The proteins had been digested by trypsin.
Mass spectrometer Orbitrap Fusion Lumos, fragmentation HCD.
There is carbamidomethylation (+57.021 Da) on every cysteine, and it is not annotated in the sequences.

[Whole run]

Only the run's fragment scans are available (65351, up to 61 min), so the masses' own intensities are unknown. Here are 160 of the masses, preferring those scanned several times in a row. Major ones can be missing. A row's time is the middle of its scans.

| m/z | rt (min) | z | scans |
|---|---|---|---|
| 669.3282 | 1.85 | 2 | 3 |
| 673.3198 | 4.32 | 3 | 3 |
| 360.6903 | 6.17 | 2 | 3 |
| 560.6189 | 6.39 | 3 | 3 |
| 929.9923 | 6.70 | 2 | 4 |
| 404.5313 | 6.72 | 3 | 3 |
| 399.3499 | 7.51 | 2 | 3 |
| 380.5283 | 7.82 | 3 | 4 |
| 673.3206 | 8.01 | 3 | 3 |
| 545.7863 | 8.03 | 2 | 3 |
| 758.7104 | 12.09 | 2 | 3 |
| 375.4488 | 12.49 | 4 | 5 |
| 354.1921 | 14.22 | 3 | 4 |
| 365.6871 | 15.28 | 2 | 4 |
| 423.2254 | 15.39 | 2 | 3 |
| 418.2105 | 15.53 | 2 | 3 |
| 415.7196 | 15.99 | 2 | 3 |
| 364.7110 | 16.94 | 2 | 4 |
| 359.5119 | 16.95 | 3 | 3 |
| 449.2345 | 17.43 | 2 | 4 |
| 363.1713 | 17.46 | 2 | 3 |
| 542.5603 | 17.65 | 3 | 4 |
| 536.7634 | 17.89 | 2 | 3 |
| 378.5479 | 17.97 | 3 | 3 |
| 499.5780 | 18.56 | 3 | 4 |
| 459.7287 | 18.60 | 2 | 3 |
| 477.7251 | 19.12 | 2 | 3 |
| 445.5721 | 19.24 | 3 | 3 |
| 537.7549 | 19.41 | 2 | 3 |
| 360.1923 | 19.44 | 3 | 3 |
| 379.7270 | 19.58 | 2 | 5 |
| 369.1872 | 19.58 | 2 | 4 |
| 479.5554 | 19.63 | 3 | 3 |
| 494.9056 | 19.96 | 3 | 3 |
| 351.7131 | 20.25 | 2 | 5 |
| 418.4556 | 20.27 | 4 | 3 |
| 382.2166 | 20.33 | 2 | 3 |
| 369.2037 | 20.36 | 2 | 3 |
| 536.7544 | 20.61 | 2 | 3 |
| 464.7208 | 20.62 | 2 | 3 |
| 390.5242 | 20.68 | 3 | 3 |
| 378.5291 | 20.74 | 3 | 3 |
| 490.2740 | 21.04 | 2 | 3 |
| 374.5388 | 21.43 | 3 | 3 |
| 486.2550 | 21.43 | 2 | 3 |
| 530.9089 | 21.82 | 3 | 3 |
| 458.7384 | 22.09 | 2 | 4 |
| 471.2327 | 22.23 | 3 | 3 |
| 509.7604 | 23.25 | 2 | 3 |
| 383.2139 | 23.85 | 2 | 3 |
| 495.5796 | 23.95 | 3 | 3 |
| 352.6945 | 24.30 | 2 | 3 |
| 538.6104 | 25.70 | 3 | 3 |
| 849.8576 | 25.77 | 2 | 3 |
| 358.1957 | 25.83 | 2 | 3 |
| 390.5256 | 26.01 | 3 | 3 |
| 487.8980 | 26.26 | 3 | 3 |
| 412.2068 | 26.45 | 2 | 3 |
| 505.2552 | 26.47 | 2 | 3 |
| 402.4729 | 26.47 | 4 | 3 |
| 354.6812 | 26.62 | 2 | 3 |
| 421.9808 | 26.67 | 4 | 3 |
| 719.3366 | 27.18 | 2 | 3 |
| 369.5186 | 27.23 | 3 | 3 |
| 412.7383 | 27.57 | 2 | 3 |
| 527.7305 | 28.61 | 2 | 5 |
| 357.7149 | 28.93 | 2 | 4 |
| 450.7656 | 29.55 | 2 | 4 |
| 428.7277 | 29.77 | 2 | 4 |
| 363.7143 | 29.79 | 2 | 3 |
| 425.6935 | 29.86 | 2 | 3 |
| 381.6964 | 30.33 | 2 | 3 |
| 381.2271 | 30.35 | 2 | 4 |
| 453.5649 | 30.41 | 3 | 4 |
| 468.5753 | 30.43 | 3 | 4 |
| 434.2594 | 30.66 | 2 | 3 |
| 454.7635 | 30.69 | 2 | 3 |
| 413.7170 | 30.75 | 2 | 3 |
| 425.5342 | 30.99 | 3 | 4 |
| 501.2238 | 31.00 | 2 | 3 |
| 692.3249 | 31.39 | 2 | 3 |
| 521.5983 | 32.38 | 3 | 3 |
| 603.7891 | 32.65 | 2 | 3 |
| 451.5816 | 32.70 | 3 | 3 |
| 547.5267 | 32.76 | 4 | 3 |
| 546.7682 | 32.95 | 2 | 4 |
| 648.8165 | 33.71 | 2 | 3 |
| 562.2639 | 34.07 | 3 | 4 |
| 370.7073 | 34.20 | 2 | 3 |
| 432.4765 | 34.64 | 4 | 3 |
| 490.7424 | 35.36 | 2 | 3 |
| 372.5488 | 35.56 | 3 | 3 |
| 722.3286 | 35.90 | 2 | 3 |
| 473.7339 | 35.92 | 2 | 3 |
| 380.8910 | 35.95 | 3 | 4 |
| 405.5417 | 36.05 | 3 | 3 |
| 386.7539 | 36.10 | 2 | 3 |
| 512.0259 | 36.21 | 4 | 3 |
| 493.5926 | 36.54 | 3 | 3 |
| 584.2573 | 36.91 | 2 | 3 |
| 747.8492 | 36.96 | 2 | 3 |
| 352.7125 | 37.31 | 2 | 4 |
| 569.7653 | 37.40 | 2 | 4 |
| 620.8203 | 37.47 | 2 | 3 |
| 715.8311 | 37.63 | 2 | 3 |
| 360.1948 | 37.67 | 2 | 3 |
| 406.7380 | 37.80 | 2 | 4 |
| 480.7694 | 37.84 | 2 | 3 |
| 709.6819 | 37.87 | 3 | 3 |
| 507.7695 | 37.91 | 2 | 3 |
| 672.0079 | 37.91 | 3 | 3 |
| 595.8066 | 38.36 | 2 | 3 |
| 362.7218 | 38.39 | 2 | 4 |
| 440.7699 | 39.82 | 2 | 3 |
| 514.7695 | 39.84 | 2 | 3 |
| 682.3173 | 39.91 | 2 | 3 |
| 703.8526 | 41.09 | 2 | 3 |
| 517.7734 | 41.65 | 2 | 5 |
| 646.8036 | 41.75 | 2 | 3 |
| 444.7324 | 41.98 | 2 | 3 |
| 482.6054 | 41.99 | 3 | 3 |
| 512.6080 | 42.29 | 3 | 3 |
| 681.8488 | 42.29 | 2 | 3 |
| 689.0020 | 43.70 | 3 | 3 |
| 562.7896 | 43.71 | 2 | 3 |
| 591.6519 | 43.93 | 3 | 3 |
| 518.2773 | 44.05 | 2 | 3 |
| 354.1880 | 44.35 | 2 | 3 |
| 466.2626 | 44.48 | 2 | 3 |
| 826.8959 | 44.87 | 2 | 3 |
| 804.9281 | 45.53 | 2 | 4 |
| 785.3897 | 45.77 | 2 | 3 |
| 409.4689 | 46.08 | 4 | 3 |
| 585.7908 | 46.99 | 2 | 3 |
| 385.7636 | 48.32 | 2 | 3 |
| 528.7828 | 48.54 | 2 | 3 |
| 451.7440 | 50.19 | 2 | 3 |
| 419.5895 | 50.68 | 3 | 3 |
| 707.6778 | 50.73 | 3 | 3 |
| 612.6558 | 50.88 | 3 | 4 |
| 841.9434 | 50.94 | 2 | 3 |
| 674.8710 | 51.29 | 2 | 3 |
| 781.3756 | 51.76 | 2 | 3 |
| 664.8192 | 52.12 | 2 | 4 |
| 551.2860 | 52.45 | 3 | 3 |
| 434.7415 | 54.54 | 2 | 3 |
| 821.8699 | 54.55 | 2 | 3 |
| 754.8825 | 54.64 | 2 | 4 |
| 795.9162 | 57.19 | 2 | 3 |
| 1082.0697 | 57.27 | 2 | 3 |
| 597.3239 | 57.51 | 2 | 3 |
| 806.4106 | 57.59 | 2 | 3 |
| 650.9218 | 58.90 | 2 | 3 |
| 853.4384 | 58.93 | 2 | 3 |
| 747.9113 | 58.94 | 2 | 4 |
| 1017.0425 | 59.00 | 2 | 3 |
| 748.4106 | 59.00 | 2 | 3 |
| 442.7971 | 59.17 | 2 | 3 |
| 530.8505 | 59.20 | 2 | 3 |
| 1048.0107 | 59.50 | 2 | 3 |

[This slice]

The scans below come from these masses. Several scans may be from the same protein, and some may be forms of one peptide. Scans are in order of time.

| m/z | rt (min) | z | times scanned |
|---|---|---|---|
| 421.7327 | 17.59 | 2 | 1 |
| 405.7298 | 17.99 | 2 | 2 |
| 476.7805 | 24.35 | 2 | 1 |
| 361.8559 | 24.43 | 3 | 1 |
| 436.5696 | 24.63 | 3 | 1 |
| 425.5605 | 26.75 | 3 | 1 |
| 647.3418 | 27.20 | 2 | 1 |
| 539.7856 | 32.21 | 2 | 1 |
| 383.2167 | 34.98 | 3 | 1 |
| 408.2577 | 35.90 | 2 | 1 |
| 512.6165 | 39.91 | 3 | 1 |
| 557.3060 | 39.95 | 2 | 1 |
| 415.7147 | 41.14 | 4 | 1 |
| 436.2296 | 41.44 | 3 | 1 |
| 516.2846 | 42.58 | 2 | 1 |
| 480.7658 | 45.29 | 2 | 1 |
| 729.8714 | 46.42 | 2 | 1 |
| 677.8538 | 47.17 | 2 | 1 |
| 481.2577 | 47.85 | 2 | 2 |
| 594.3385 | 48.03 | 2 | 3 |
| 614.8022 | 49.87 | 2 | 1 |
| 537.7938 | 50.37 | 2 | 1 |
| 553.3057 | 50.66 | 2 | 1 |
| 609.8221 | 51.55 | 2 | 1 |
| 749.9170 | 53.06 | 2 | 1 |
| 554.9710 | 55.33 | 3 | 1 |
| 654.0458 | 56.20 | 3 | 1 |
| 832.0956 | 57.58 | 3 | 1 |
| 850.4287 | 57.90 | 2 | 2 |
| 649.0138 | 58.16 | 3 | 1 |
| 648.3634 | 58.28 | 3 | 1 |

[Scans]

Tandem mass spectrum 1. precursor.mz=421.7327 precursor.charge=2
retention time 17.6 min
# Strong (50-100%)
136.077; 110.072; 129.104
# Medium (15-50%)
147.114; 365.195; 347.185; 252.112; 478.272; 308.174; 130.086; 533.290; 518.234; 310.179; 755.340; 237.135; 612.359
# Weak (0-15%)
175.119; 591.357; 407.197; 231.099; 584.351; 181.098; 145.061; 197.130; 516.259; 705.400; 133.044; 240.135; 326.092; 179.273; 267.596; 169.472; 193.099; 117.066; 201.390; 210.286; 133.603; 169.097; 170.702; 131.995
Interpretation: HNIPAYK, almost certain
Assigned peaks: {"147.11": "y1", "310.18": "y2", "478.27": "y4", "591.36": "y5", "705.40": "y6", "252.11": "b2", "365.20": "b3", "533.29": "b5", "129.10": "y1-H2O", "130.09": "y1-NH3", "347.19": "b3-H2O", "516.26": "b5-NH3", "110.07": "immonium H", "136.08": "immonium Y"}

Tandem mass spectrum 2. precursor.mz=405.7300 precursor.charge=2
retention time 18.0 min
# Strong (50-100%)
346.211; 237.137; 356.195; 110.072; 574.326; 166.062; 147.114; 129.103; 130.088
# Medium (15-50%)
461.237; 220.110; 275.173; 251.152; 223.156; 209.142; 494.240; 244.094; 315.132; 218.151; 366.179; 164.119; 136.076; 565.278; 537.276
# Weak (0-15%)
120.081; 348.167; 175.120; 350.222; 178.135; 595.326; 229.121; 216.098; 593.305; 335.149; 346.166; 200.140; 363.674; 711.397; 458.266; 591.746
Interpretation: VHLDAGAK, almost certain
Assigned peaks: {"147.11": "y1", "218.15": "y2", "275.17": "y3", "346.21": "y4", "461.24": "y5", "574.33": "y6", "356.20": "y7²⁺", "237.14": "b2", "350.22": "b3", "593.31": "b6", "129.10": "y1-H2O", "130.09": "y1-NH3", "200.14": "y2-H2O", "209.14": "a2", "223.16": "int. HL-CO", "229.12": "int. LD", "244.09": "int. DAG", "251.15": "int. HL", "315.13": "int. DAGA", "366.18": "int. HLD", "110.07": "immonium H"}

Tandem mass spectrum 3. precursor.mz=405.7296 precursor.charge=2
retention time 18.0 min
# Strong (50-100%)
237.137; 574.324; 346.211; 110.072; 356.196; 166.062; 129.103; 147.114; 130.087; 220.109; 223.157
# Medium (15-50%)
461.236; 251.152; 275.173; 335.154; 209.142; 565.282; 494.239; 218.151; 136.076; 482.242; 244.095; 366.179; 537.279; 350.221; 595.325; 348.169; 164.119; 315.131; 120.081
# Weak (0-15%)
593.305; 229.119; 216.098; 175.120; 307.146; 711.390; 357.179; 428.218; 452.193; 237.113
The same precursor as scan 2 and at about the same time. Recurring here: scan 2's b6, y1, y2, y3, y4, y5, y6 and y7²⁺.
Interpretation: VHLDAGAK, almost certain
Assigned peaks: {"147.11": "y1", "218.15": "y2", "275.17": "y3", "346.21": "y4", "461.24": "y5", "574.32": "y6", "711.39": "y7", "356.20": "y7²⁺", "237.14": "b2", "350.22": "b3", "593.31": "b6", "129.10": "y1-H2O", "130.09": "y1-NH3", "209.14": "a2", "223.16": "int. HL-CO", "229.12": "int. LD", "244.10": "int. DAG", "251.15": "int. HL", "315.13": "int. DAGA", "357.18": "int. LDAG", "366.18": "int. HLD", "110.07": "immonium H"}

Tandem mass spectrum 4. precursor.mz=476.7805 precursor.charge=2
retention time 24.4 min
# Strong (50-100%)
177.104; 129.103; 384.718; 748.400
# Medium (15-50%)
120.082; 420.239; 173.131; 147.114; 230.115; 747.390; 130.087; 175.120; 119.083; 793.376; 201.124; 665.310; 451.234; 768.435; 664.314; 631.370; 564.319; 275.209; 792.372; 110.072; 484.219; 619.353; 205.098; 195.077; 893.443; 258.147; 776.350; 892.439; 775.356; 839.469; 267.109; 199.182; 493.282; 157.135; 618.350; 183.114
Interpretation: IAHELIEK, almost certain
Assigned peaks: {"147.11": "y1", "631.37": "y5", "768.44": "y6", "384.72": "y6²⁺", "839.47": "y7", "420.24": "y7²⁺", "451.23": "b4", "564.32": "b5", "129.10": "y1-H2O", "130.09": "y1-NH3", "258.15": "y2-H2O", "157.14": "a2", "493.28": "int. HELI", "110.07": "immonium H"}

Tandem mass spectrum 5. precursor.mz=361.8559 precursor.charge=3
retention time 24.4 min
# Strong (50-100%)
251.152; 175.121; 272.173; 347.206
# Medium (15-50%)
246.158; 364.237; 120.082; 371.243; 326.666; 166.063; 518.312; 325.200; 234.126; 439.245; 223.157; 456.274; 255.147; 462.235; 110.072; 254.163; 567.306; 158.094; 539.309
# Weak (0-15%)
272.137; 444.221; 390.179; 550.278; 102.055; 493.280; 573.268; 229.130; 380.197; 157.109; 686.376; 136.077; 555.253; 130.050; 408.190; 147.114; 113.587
Interpretation: IHLEEDTAR, almost certain
Assigned peaks: {"175.12": "y1", "246.16": "y2", "347.21": "y3", "462.24": "y4", "251.15": "b2", "364.24": "b3", "493.28": "b4", "157.11": "y1-H2O", "158.09": "y1-NH3", "229.13": "y2-NH3", "444.22": "y4-H2O", "573.27": "y5-H2O", "223.16": "a2", "380.20": "int. HLE", "102.06": "immonium E", "110.07": "immonium H"}

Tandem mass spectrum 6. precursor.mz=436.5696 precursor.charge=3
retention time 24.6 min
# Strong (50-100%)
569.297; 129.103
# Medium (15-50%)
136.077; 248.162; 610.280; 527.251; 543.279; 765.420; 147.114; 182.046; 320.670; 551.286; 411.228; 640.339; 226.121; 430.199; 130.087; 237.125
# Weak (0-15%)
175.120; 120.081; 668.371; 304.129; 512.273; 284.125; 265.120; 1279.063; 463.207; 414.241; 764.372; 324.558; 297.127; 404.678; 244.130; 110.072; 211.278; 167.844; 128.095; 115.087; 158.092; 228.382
Interpretation: IDKGEPVGTYTK, almost certain
Assigned peaks: {"147.11": "y1", "248.16": "y2", "411.23": "y3", "512.27": "y4", "569.30": "y5", "668.37": "y6", "765.42": "y7", "414.24": "b4", "543.28": "b5", "640.34": "b6", "320.67": "b6²⁺", "129.10": "y1-H2O", "130.09": "y1-NH3", "551.29": "y5-H2O", "237.13": "int. TY-CO", "244.13": "int. DK", "265.12": "int. TY", "284.13": "int. GEP", "430.20": "int. DKGE", "136.08": "immonium Y"}

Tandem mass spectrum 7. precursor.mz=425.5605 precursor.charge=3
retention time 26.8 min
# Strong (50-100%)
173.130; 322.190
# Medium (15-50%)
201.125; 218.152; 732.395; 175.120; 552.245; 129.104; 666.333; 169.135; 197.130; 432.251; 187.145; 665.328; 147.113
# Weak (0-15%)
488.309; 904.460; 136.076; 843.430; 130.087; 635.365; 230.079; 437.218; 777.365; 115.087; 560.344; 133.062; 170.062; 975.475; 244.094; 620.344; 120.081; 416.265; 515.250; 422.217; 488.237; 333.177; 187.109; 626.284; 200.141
Interpretation: SLVDQGDKVDAK, almost certain
Assigned peaks: {"147.11": "y1", "218.15": "y2", "333.18": "y3", "432.25": "y4", "560.34": "y5", "732.40": "y7", "975.48": "y9", "488.24": "y9²⁺", "201.13": "b2", "843.43": "b8", "422.22": "b8²⁺", "129.10": "y1-H2O", "130.09": "y1-NH3", "200.14": "y2-H2O", "173.13": "a2", "244.09": "int. DQ"}

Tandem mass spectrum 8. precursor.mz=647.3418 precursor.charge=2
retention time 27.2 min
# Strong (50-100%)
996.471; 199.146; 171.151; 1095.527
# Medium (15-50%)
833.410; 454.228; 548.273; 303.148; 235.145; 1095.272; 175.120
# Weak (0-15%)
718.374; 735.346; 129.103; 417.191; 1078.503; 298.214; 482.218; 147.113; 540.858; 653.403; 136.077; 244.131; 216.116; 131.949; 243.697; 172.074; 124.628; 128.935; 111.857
Interpretation: VVVYDNDKVDK, almost certain
Assigned peaks: {"147.11": "y1", "718.37": "y6", "833.41": "y7", "996.47": "y8", "1095.53": "y9", "548.27": "y9²⁺", "199.15": "b2", "298.21": "b3", "129.10": "y1-H2O", "244.13": "y2-H2O", "1078.50": "y9-NH3", "171.15": "a2", "136.08": "immonium Y"}

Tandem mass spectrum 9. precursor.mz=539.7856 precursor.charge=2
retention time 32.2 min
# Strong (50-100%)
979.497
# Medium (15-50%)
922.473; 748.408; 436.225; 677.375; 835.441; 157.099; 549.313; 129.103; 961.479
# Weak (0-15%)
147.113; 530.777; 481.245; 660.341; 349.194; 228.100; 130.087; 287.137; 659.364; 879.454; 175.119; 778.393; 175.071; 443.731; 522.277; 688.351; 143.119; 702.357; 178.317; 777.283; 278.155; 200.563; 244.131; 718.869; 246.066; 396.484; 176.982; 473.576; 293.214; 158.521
Interpretation: VGSSAQISAMK, almost certain
Assigned peaks: {"147.11": "y1", "278.16": "y2", "349.19": "y3", "436.23": "y4", "549.31": "y5", "677.38": "y6", "748.41": "y7", "835.44": "y8", "922.47": "y9", "979.50": "y10", "157.10": "b2", "244.13": "b3", "130.09": "y1-NH3", "659.36": "y6-H2O", "660.34": "y6-NH3", "961.48": "y10-H2O", "481.25": "y10-H2O²⁺", "129.10": "a2", "530.78": "prec-H2O²⁺", "175.07": "int. SS", "287.14": "int. SAQ"}

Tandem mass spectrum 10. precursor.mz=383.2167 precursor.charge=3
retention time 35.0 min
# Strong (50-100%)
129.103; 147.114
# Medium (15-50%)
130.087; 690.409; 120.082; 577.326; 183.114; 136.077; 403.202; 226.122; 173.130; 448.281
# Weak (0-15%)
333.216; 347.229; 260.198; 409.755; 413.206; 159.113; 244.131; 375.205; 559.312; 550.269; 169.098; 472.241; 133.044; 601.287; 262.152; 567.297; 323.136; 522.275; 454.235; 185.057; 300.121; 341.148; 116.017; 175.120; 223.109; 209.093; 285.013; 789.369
Interpretation: VDDKLETSIK, almost certain
Assigned peaks: {"147.11": "y1", "260.20": "y2", "347.23": "y3", "448.28": "y4", "577.33": "y5", "690.41": "y6", "409.76": "y7²⁺", "129.10": "y1-H2O", "130.09": "y1-NH3", "559.31": "y5-H2O", "472.24": "int. DDKL"}

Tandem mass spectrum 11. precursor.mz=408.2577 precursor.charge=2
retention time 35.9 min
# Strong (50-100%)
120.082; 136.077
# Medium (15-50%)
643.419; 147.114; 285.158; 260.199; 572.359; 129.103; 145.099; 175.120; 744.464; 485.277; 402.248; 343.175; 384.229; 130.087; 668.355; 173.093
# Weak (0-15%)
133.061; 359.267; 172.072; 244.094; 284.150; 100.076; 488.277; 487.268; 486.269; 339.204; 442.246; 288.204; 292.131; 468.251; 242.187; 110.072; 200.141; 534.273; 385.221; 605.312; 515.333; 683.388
Interpretation: ATGNLVLK, almost certain
Assigned peaks: {"147.11": "y1", "260.20": "y2", "359.27": "y3", "643.42": "y6", "744.46": "y7", "173.09": "b2", "129.10": "y1-H2O", "130.09": "y1-NH3", "242.19": "y2-H2O", "145.10": "a2", "285.16": "int. GNL", "384.23": "int. GNLV"}

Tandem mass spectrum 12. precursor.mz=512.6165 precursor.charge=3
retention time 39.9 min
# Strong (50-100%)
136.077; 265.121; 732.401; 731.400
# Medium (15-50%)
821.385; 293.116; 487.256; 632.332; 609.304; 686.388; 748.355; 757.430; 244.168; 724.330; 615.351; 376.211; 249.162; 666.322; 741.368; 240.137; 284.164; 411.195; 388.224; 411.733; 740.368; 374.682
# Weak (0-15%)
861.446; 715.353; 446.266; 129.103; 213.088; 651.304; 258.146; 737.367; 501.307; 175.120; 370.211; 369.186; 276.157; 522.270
Interpretation: DGHKVEIAANIGSPK, almost certain
Assigned peaks: {"244.17": "y2", "388.22": "y4", "501.31": "y5", "615.35": "y6", "686.39": "y7", "757.43": "y8", "666.32": "b6", "129.10": "y1-H2O", "370.21": "y4-H2O"}
Probably co-isolated: YEVGEGIEK, 2+, precursor 512.26. Ions: y2 276.16, b2 293.12, y4 446.27, y6 632.33, y7 731.40, b7 748.36

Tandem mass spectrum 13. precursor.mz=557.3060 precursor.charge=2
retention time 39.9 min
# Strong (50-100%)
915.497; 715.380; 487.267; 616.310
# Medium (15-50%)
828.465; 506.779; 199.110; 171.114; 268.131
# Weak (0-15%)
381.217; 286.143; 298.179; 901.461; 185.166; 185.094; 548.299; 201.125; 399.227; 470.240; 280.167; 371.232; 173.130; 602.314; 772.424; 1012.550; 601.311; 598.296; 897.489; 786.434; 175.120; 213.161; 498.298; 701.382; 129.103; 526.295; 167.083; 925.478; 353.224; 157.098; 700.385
Interpretation: TPSLVEPQSR, almost certain
Assigned peaks: {"175.12": "y1", "487.27": "y4", "616.31": "y5", "715.38": "y6", "828.47": "y7", "915.50": "y8", "1012.55": "y9", "506.78": "y9²⁺", "199.11": "b2", "286.14": "b3", "399.23": "b4", "498.30": "b5", "470.24": "y4-NH3", "598.30": "y5-H2O", "897.49": "y8-H2O", "268.13": "b3-H2O", "381.22": "b4-H2O", "171.11": "a2", "371.23": "a4", "548.30": "prec-H2O²⁺", "157.10": "int. PS-CO", "167.08": "int. PS-H2O", "173.13": "int. SL-CO", "185.09": "int. PS", "185.17": "int. LV-CO", "201.13": "int. SL", "213.16": "int. LV", "280.17": "int. PSL-H2O", "298.18": "int. PSL", "526.30": "int. PSLVE"}

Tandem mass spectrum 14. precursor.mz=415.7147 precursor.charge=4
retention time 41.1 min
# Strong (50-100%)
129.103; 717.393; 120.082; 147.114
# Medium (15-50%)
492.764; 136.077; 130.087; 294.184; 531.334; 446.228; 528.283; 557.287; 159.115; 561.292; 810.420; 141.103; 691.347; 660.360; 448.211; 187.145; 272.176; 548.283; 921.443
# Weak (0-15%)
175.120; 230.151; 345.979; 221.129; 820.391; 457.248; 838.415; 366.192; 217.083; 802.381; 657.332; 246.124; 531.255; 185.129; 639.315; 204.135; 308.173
Interpretation: TKTDTELREEYFK, almost certain
Assigned peaks: {"147.11": "y1", "294.18": "y2", "457.25": "y3", "492.76": "y7²⁺", "557.29": "y8²⁺", "230.15": "b2", "446.23": "b4", "129.10": "y1-H2O", "130.09": "y1-NH3", "548.28": "y8-H2O²⁺", "528.28": "int. ELRE", "120.08": "immonium F", "136.08": "immonium Y"}

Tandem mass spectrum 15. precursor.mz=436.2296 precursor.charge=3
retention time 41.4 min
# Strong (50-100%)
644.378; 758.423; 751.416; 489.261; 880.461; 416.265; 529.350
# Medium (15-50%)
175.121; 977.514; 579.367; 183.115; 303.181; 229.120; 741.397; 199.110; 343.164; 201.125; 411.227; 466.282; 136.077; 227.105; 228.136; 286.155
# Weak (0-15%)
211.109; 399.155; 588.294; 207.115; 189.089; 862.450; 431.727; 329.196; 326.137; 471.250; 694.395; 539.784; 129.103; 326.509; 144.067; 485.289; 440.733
Interpretation: IDTPEGDIYKR, almost certain
Assigned peaks: {"175.12": "y1", "466.28": "y3", "579.37": "y4", "694.40": "y5", "751.42": "y6", "880.46": "y7", "440.73": "y7²⁺", "977.51": "y8", "489.26": "y8²⁺", "326.51": "y8³⁺", "539.78": "y9²⁺", "229.12": "b2", "862.45": "y7-H2O", "431.73": "y7-H2O²⁺", "588.29": "y10-H2O²⁺", "211.11": "b2-H2O", "201.13": "a2", "199.11": "int. TP", "227.11": "int. PE", "399.16": "int. PEGD", "136.08": "immonium Y"}
Probably co-isolated: LNDLIQR, 2+, precursor 436.26. Ions: b2 228.14, y2 303.18, b3 343.16, y3 416.27, y4 529.35, y5 644.38, y6 758.42

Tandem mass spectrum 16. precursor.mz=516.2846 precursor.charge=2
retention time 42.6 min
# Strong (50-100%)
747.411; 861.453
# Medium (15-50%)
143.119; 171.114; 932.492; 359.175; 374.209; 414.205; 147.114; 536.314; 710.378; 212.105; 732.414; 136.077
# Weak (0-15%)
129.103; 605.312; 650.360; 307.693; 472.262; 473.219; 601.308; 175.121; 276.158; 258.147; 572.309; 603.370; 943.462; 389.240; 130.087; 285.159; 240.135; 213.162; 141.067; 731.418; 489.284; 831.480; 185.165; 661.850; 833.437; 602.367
Interpretation: VANPNFIEK, almost certain
Assigned peaks: {"147.11": "y1", "276.16": "y2", "389.24": "y3", "536.31": "y4", "650.36": "y5", "747.41": "y6", "374.21": "y6²⁺", "861.45": "y7", "932.49": "y8", "171.11": "b2", "285.16": "b3", "129.10": "y1-H2O", "130.09": "y1-NH3", "258.15": "y2-H2O", "143.12": "a2", "212.11": "int. NP", "359.18": "int. PNF", "472.26": "int. PNFI", "473.22": "int. NPNF"}

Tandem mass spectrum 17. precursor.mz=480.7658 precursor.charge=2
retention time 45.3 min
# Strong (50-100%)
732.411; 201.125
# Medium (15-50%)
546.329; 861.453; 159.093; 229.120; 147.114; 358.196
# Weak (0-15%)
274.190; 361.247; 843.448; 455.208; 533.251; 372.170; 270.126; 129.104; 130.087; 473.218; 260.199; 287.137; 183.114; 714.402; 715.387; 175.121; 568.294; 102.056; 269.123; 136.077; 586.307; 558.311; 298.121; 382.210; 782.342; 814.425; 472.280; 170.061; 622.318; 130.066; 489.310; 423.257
Interpretation: VEWGQTIK, almost certain
Assigned peaks: {"147.11": "y1", "260.20": "y2", "361.25": "y3", "489.31": "y4", "546.33": "y5", "732.41": "y6", "861.45": "y7", "229.12": "b2", "129.10": "y1-H2O", "130.09": "y1-NH3", "472.28": "y4-NH3", "714.40": "y6-H2O", "715.39": "y6-NH3", "358.20": "y6-NH3²⁺", "843.45": "y7-H2O", "201.13": "a2", "287.14": "int. GQT", "372.17": "int. WGQ", "473.22": "int. WGQT", "102.06": "immonium E", "159.09": "immonium W"}

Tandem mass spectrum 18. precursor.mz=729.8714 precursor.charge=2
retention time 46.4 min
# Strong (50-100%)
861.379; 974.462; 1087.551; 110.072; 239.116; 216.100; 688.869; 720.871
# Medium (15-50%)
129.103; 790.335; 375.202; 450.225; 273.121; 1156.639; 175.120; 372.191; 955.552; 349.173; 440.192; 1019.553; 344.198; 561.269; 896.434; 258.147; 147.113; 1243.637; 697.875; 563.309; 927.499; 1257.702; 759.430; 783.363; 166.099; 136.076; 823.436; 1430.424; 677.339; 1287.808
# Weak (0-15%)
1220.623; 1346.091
Interpretation: HTSNPVM[Oxidation]LITSDK, almost certain
Assigned peaks: {"147.11": "y1", "349.17": "y3", "450.23": "y4", "563.31": "y5", "823.44": "y7", "1019.55": "y9", "1220.62": "y11", "239.12": "b2", "440.19": "b4", "783.36": "b7", "896.43": "b8", "129.10": "y1-H2O", "759.43": "y7-CH4SO", "955.55": "y9-CH4SO", "697.88": "prec-CH4SO²⁺", "720.87": "prec-H2O²⁺", "110.07": "immonium H"}

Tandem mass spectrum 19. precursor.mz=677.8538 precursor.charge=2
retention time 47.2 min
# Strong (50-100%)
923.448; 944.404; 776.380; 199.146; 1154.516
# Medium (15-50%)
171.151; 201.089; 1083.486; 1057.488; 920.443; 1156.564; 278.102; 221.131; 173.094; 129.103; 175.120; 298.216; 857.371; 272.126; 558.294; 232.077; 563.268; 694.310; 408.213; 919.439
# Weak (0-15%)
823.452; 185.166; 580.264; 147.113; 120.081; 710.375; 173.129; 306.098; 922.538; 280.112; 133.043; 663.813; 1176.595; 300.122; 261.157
Interpretation: VVVLSYNGDSSSK, almost certain
Assigned peaks: {"147.11": "y1", "408.21": "y4", "580.26": "y6", "694.31": "y7", "857.37": "y8", "944.40": "y9", "1057.49": "y10", "1156.56": "y11", "199.15": "b2", "298.22": "b3", "129.10": "y1-H2O", "171.15": "a2"}

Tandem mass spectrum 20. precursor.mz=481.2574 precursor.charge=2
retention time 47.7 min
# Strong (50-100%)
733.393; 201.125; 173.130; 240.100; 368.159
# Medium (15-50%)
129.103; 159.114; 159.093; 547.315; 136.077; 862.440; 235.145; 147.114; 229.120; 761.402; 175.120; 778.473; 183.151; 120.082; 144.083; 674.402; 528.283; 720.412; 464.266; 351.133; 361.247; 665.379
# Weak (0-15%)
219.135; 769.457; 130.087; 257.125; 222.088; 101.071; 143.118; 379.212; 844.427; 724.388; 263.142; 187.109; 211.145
Relative to scan 17, the neutral mass is about 0.98 Da heavier. Recurring here: scan 17's b2, y1 and y3. Shifted by that mass: scan 17's y5 to 547.32, y6 to 733.39, y7 to 862.44.
Interpretation: VEWGQ[Deamidated]TIK, almost certain
Assigned peaks: {"147.11": "y1", "361.25": "y3", "547.32": "y5", "733.39": "y6", "862.44": "y7", "229.12": "b2", "129.10": "y1-H2O", "130.09": "y1-NH3", "844.43": "y7-H2O", "201.13": "a2", "159.09": "immonium W"}

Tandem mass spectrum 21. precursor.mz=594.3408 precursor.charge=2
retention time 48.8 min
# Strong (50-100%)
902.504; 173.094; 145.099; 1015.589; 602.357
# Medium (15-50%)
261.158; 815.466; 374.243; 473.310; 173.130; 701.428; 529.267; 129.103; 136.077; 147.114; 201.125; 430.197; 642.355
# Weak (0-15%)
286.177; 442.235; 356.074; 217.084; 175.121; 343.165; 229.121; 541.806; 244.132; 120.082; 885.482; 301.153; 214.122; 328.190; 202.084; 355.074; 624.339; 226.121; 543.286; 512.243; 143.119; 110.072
Interpretation: TALSNVEVINK, almost certain
Assigned peaks: {"147.11": "y1", "261.16": "y2", "374.24": "y3", "473.31": "y4", "602.36": "y5", "701.43": "y6", "815.47": "y7", "902.50": "y8", "1015.59": "y9", "173.09": "b2", "286.18": "b3", "129.10": "y1-H2O", "244.13": "y2-NH3", "885.48": "y8-NH3", "145.10": "a2", "173.13": "int. LS-CO", "201.13": "int. LS", "202.08": "int. SN", "214.12": "int. NV", "229.12": "int. VE", "301.15": "int. SNV", "328.19": "int. VEV", "343.17": "int. NVE", "430.20": "int. SNVE", "442.24": "int. NVEV"}

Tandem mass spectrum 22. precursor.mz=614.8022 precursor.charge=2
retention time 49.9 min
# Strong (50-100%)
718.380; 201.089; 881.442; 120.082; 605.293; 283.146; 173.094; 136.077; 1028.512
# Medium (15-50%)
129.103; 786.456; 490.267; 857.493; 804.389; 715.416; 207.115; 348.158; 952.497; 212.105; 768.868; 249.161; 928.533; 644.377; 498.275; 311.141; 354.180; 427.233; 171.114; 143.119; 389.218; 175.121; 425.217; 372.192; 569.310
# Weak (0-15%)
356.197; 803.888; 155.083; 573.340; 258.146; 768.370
Interpretation: AEFYLDTNQK, almost certain
Assigned peaks: {"389.22": "y3", "490.27": "y4", "605.29": "y5", "718.38": "y6", "881.44": "y7", "1028.51": "y8", "201.09": "b2", "348.16": "b3", "129.10": "y1-H2O", "258.15": "y2-NH3", "372.19": "y3-NH3", "173.09": "a2", "283.15": "int. FY-CO", "311.14": "int. FY", "120.08": "immonium F", "136.08": "immonium Y"}

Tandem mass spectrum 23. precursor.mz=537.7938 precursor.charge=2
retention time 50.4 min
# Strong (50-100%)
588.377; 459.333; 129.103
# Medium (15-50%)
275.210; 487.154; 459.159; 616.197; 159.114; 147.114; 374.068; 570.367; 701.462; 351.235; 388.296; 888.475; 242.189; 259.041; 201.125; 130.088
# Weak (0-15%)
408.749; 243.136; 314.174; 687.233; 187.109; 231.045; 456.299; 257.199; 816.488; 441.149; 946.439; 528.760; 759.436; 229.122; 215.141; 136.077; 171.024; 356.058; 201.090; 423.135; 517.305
Interpretation: SVEELN[Deamidated]AAIK, more likely than not
Assigned peaks: {"147.11": "y1", "517.31": "y5", "759.44": "y7", "888.48": "y8", "187.11": "b2", "129.10": "y1-H2O", "130.09": "y1-NH3", "242.19": "y2-H2O", "159.11": "a2"}

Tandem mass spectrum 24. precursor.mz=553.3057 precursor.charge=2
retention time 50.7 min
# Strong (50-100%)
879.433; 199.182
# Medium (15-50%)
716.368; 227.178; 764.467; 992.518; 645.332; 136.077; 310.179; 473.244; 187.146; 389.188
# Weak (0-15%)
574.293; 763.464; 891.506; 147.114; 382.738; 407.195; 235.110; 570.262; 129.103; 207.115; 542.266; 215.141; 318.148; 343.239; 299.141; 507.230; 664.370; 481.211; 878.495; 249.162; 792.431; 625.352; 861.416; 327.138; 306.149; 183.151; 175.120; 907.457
Interpretation: ILYAATYYK, almost certain
Assigned peaks: {"147.11": "y1", "310.18": "y2", "473.24": "y3", "574.29": "y4", "645.33": "y5", "716.37": "y6", "879.43": "y7", "992.52": "y8", "227.18": "b2", "129.10": "y1-H2O", "861.42": "y7-H2O", "199.18": "a2", "207.12": "int. YA-CO", "235.11": "int. YA", "299.14": "int. YY-CO", "306.15": "int. YAA", "327.14": "int. YY", "407.20": "int. YAAT", "136.08": "immonium Y"}

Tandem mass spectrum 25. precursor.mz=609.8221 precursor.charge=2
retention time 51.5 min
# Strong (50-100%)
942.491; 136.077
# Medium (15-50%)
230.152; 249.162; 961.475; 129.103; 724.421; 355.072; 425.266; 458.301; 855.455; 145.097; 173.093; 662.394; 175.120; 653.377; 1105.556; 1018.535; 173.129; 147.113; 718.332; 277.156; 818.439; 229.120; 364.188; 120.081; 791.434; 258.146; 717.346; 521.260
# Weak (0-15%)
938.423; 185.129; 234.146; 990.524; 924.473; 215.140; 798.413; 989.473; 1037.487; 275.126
Interpretation: LYSMALDHIR, almost certain
Assigned peaks: {"175.12": "y1", "425.27": "y3", "653.38": "y5", "724.42": "y6", "855.46": "y7", "942.49": "y8", "1105.56": "y9", "277.16": "b2", "364.19": "b3", "924.47": "y8-H2O", "249.16": "a2", "185.13": "int. AL", "229.12": "int. LD", "136.08": "immonium Y"}

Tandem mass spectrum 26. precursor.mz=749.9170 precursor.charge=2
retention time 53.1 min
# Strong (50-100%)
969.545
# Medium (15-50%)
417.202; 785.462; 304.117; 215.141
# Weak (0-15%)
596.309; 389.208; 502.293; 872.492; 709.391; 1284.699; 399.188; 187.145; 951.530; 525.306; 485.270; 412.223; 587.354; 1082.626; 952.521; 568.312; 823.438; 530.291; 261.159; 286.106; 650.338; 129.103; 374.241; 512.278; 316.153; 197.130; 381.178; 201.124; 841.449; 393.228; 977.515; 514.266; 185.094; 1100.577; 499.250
Interpretation: ITSDIPSPTGGVINK, almost certain
Assigned peaks: {"261.16": "y2", "374.24": "y3", "587.35": "y6", "785.46": "y8", "393.23": "y8²⁺", "872.49": "y9", "969.55": "y10", "485.27": "y10²⁺", "1082.63": "y11", "1284.70": "y13", "215.14": "b2", "417.20": "b4", "530.29": "b5", "129.10": "y1-H2O", "951.53": "y10-H2O", "952.52": "y10-NH3", "197.13": "b2-H2O", "399.19": "b4-H2O", "512.28": "b5-H2O", "187.15": "a2", "389.21": "a4", "502.29": "a5", "185.09": "int. PS", "286.11": "int. TSD-H2O", "304.12": "int. TSD", "316.15": "int. SDI", "412.22": "int. PTGGV", "525.31": "int. PTGGVI"}

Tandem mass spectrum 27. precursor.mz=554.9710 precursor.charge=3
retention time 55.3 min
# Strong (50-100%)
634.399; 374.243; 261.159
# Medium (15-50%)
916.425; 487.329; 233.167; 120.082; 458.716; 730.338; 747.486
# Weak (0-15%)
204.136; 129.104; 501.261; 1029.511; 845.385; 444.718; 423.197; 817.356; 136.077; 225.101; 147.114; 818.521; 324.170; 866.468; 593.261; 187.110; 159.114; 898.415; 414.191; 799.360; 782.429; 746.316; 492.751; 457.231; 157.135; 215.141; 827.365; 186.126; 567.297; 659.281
Interpretation: VSHKDYDAIFILGGK, almost certain
Assigned peaks: {"147.11": "y1", "204.14": "y2", "261.16": "y3", "374.24": "y4", "487.33": "y5", "634.40": "y6", "747.49": "y7", "818.52": "y8", "187.11": "b2", "324.17": "b3", "567.30": "b5", "845.39": "b7", "423.20": "b7²⁺", "916.43": "b8", "458.72": "b8²⁺", "1029.51": "b9", "129.10": "y1-H2O", "186.13": "y2-H2O", "414.19": "b7-H2O²⁺", "898.42": "b8-H2O", "159.11": "a2", "225.10": "int. SH", "120.08": "immonium F", "136.08": "immonium Y"}

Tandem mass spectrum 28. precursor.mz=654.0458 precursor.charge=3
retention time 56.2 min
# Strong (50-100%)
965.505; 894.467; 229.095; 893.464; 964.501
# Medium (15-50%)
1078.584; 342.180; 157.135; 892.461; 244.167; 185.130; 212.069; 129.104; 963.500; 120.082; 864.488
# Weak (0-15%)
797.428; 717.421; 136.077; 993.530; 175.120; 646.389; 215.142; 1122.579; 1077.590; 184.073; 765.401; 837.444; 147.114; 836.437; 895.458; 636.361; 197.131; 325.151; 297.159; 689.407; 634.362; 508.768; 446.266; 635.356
Interpretation: QLTHLLIGSSLYDFKPK, highly likely
Assigned peaks: {"147.11": "y1", "244.17": "y2", "634.36": "y5", "797.43": "y6", "129.10": "y1-H2O", "893.46": "y7-NH3", "689.41": "b6-NH3", "120.08": "immonium F", "136.08": "immonium Y"}

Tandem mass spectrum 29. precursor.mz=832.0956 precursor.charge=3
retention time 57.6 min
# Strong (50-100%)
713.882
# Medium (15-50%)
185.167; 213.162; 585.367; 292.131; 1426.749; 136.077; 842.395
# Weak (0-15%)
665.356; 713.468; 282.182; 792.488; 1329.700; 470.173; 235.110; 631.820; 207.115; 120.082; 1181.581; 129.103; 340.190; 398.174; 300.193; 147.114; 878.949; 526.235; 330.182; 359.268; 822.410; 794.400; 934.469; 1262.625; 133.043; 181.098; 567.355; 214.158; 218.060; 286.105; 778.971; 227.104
Interpretation: VLSFYQIGCPPCDMIKPELVK, almost certain
Assigned peaks: {"147.11": "y1", "359.27": "y3", "585.37": "y5", "713.47": "y6", "1329.70": "y11", "665.36": "y11²⁺", "1426.75": "y12", "713.88": "y12²⁺", "822.41": "y14²⁺", "878.95": "y15²⁺", "213.16": "b2", "300.19": "b3", "1262.63": "b11", "129.10": "y1-H2O", "567.36": "y5-H2O", "934.47": "y16-NH3²⁺", "282.18": "b3-H2O", "185.17": "a2", "207.12": "int. SF-CO", "218.06": "int. GC", "227.10": "int. PE", "235.11": "int. SF", "292.13": "int. YQ", "340.19": "int. PEL", "398.17": "int. SFY", "470.17": "int. PPCD", "526.24": "int. SFYQ", "120.08": "immonium F", "133.04": "immonium C(cam)", "136.08": "immonium Y"}

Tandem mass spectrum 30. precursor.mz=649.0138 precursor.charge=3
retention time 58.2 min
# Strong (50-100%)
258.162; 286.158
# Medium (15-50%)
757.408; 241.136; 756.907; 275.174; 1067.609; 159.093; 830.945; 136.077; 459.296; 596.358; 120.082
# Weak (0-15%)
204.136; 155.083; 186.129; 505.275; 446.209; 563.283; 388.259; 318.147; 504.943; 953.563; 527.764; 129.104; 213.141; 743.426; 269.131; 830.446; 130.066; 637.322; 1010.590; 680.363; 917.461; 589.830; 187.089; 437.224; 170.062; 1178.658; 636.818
Interpretation: WVFPGYQGGPLFHAIAGK, almost certain
Assigned peaks: {"204.14": "y2", "275.17": "y3", "388.26": "y4", "459.30": "y5", "596.36": "y6", "743.43": "y7", "953.56": "y9", "1010.59": "y10", "1067.61": "y11", "756.91": "y15²⁺", "504.94": "y15³⁺", "830.45": "y16²⁺", "286.16": "b2", "129.10": "y1-H2O", "589.83": "y12-NH3²⁺", "258.16": "a2", "155.08": "int. PG", "318.15": "int. PGY", "446.21": "int. PGYQ", "120.08": "immonium F", "136.08": "immonium Y", "159.09": "immonium W", "505.28": "y15³⁺ isotope", "757.41": "y15²⁺ isotope"}

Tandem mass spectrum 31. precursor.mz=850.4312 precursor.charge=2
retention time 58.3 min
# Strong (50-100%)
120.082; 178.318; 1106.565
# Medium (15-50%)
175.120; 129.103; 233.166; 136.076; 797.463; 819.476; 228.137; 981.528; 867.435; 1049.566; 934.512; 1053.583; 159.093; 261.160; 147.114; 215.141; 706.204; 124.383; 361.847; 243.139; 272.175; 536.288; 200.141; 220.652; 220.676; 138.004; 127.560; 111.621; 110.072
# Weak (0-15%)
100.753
Interpretation: LFEGFGDDGLITYPR, almost certain
Assigned peaks: {"175.12": "y1", "272.18": "y2", "536.29": "y4", "819.48": "y7", "934.51": "y8", "1106.57": "y10", "261.16": "b2", "233.17": "a2", "215.14": "int. IT", "120.08": "immonium F", "136.08": "immonium Y"}

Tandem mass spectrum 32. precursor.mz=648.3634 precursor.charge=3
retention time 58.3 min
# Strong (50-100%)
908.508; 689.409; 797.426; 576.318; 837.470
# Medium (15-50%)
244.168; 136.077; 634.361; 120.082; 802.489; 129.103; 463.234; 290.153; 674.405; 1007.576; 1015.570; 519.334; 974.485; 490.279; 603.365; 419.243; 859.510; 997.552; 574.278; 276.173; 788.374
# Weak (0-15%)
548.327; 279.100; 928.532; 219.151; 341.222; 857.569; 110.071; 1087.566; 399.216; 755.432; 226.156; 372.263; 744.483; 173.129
Compared with scan 28, this peptide measures about 17.05 Da lighter. Recurring here: scan 28's y2, y5 and y6.
Interpretation: [Gln->pyro-Glu]-QLTHLLIGSSLYDFKPK, almost certain
Assigned peaks: {"244.17": "y2", "372.26": "y3", "519.33": "y4", "634.36": "y5", "797.43": "y6", "399.22": "y6²⁺", "997.55": "y8", "463.23": "b4", "576.32": "b5", "689.41": "b6", "802.49": "b7", "859.51": "b8", "129.10": "y1-H2O", "226.16": "y2-H2O", "928.53": "b9-H2O", "1015.57": "b10-H2O", "548.33": "a5", "276.17": "int. FK", "279.10": "int. YD", "110.07": "immonium H", "120.08": "immonium F", "136.08": "immonium Y"}

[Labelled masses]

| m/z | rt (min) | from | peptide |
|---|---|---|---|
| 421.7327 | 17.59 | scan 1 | HNIPAYK |
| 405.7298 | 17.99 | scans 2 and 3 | VHLDAGAK |
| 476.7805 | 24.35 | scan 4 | IAHELIEK |
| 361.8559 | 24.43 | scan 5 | IHLEEDTAR |
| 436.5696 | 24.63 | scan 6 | IDKGEPVGTYTK |
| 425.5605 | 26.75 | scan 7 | SLVDQGDKVDAK |
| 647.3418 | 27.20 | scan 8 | VVVYDNDKVDK |
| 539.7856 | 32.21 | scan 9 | VGSSAQISAMK |
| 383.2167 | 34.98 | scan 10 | VDDKLETSIK |
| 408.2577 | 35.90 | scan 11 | ATGNLVLK |
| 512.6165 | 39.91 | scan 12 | DGHKVEIAANIGSPK |
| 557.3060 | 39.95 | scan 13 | TPSLVEPQSR |
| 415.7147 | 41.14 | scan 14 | TKTDTELREEYFK |
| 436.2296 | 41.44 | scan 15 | IDTPEGDIYKR |
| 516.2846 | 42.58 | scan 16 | VANPNFIEK |
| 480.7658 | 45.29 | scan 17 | VEWGQTIK |
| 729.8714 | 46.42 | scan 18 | HTSNPVM[Oxidation]LITSDK |
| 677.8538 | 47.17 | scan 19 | VVVLSYNGDSSSK |
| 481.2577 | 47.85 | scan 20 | VEWGQ[Deamidated]TIK |
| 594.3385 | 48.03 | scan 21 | TALSNVEVINK |
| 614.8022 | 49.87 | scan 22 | AEFYLDTNQK |
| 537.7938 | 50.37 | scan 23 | SVEELN[Deamidated]AAIK (uncertain) |
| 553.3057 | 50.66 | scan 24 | ILYAATYYK |
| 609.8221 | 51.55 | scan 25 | LYSMALDHIR |
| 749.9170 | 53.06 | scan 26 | ITSDIPSPTGGVINK |
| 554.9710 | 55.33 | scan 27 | VSHKDYDAIFILGGK |
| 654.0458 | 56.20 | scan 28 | QLTHLLIGSSLYDFKPK |
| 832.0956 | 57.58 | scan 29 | VLSFYQIGCPPCDMIKPELVK |
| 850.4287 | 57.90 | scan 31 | LFEGFGDDGLITYPR |
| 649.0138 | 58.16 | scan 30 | WVFPGYQGGPLFHAIAGK |
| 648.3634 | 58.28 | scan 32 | [Gln->pyro-Glu]-QLTHLLIGSSLYDFKPK |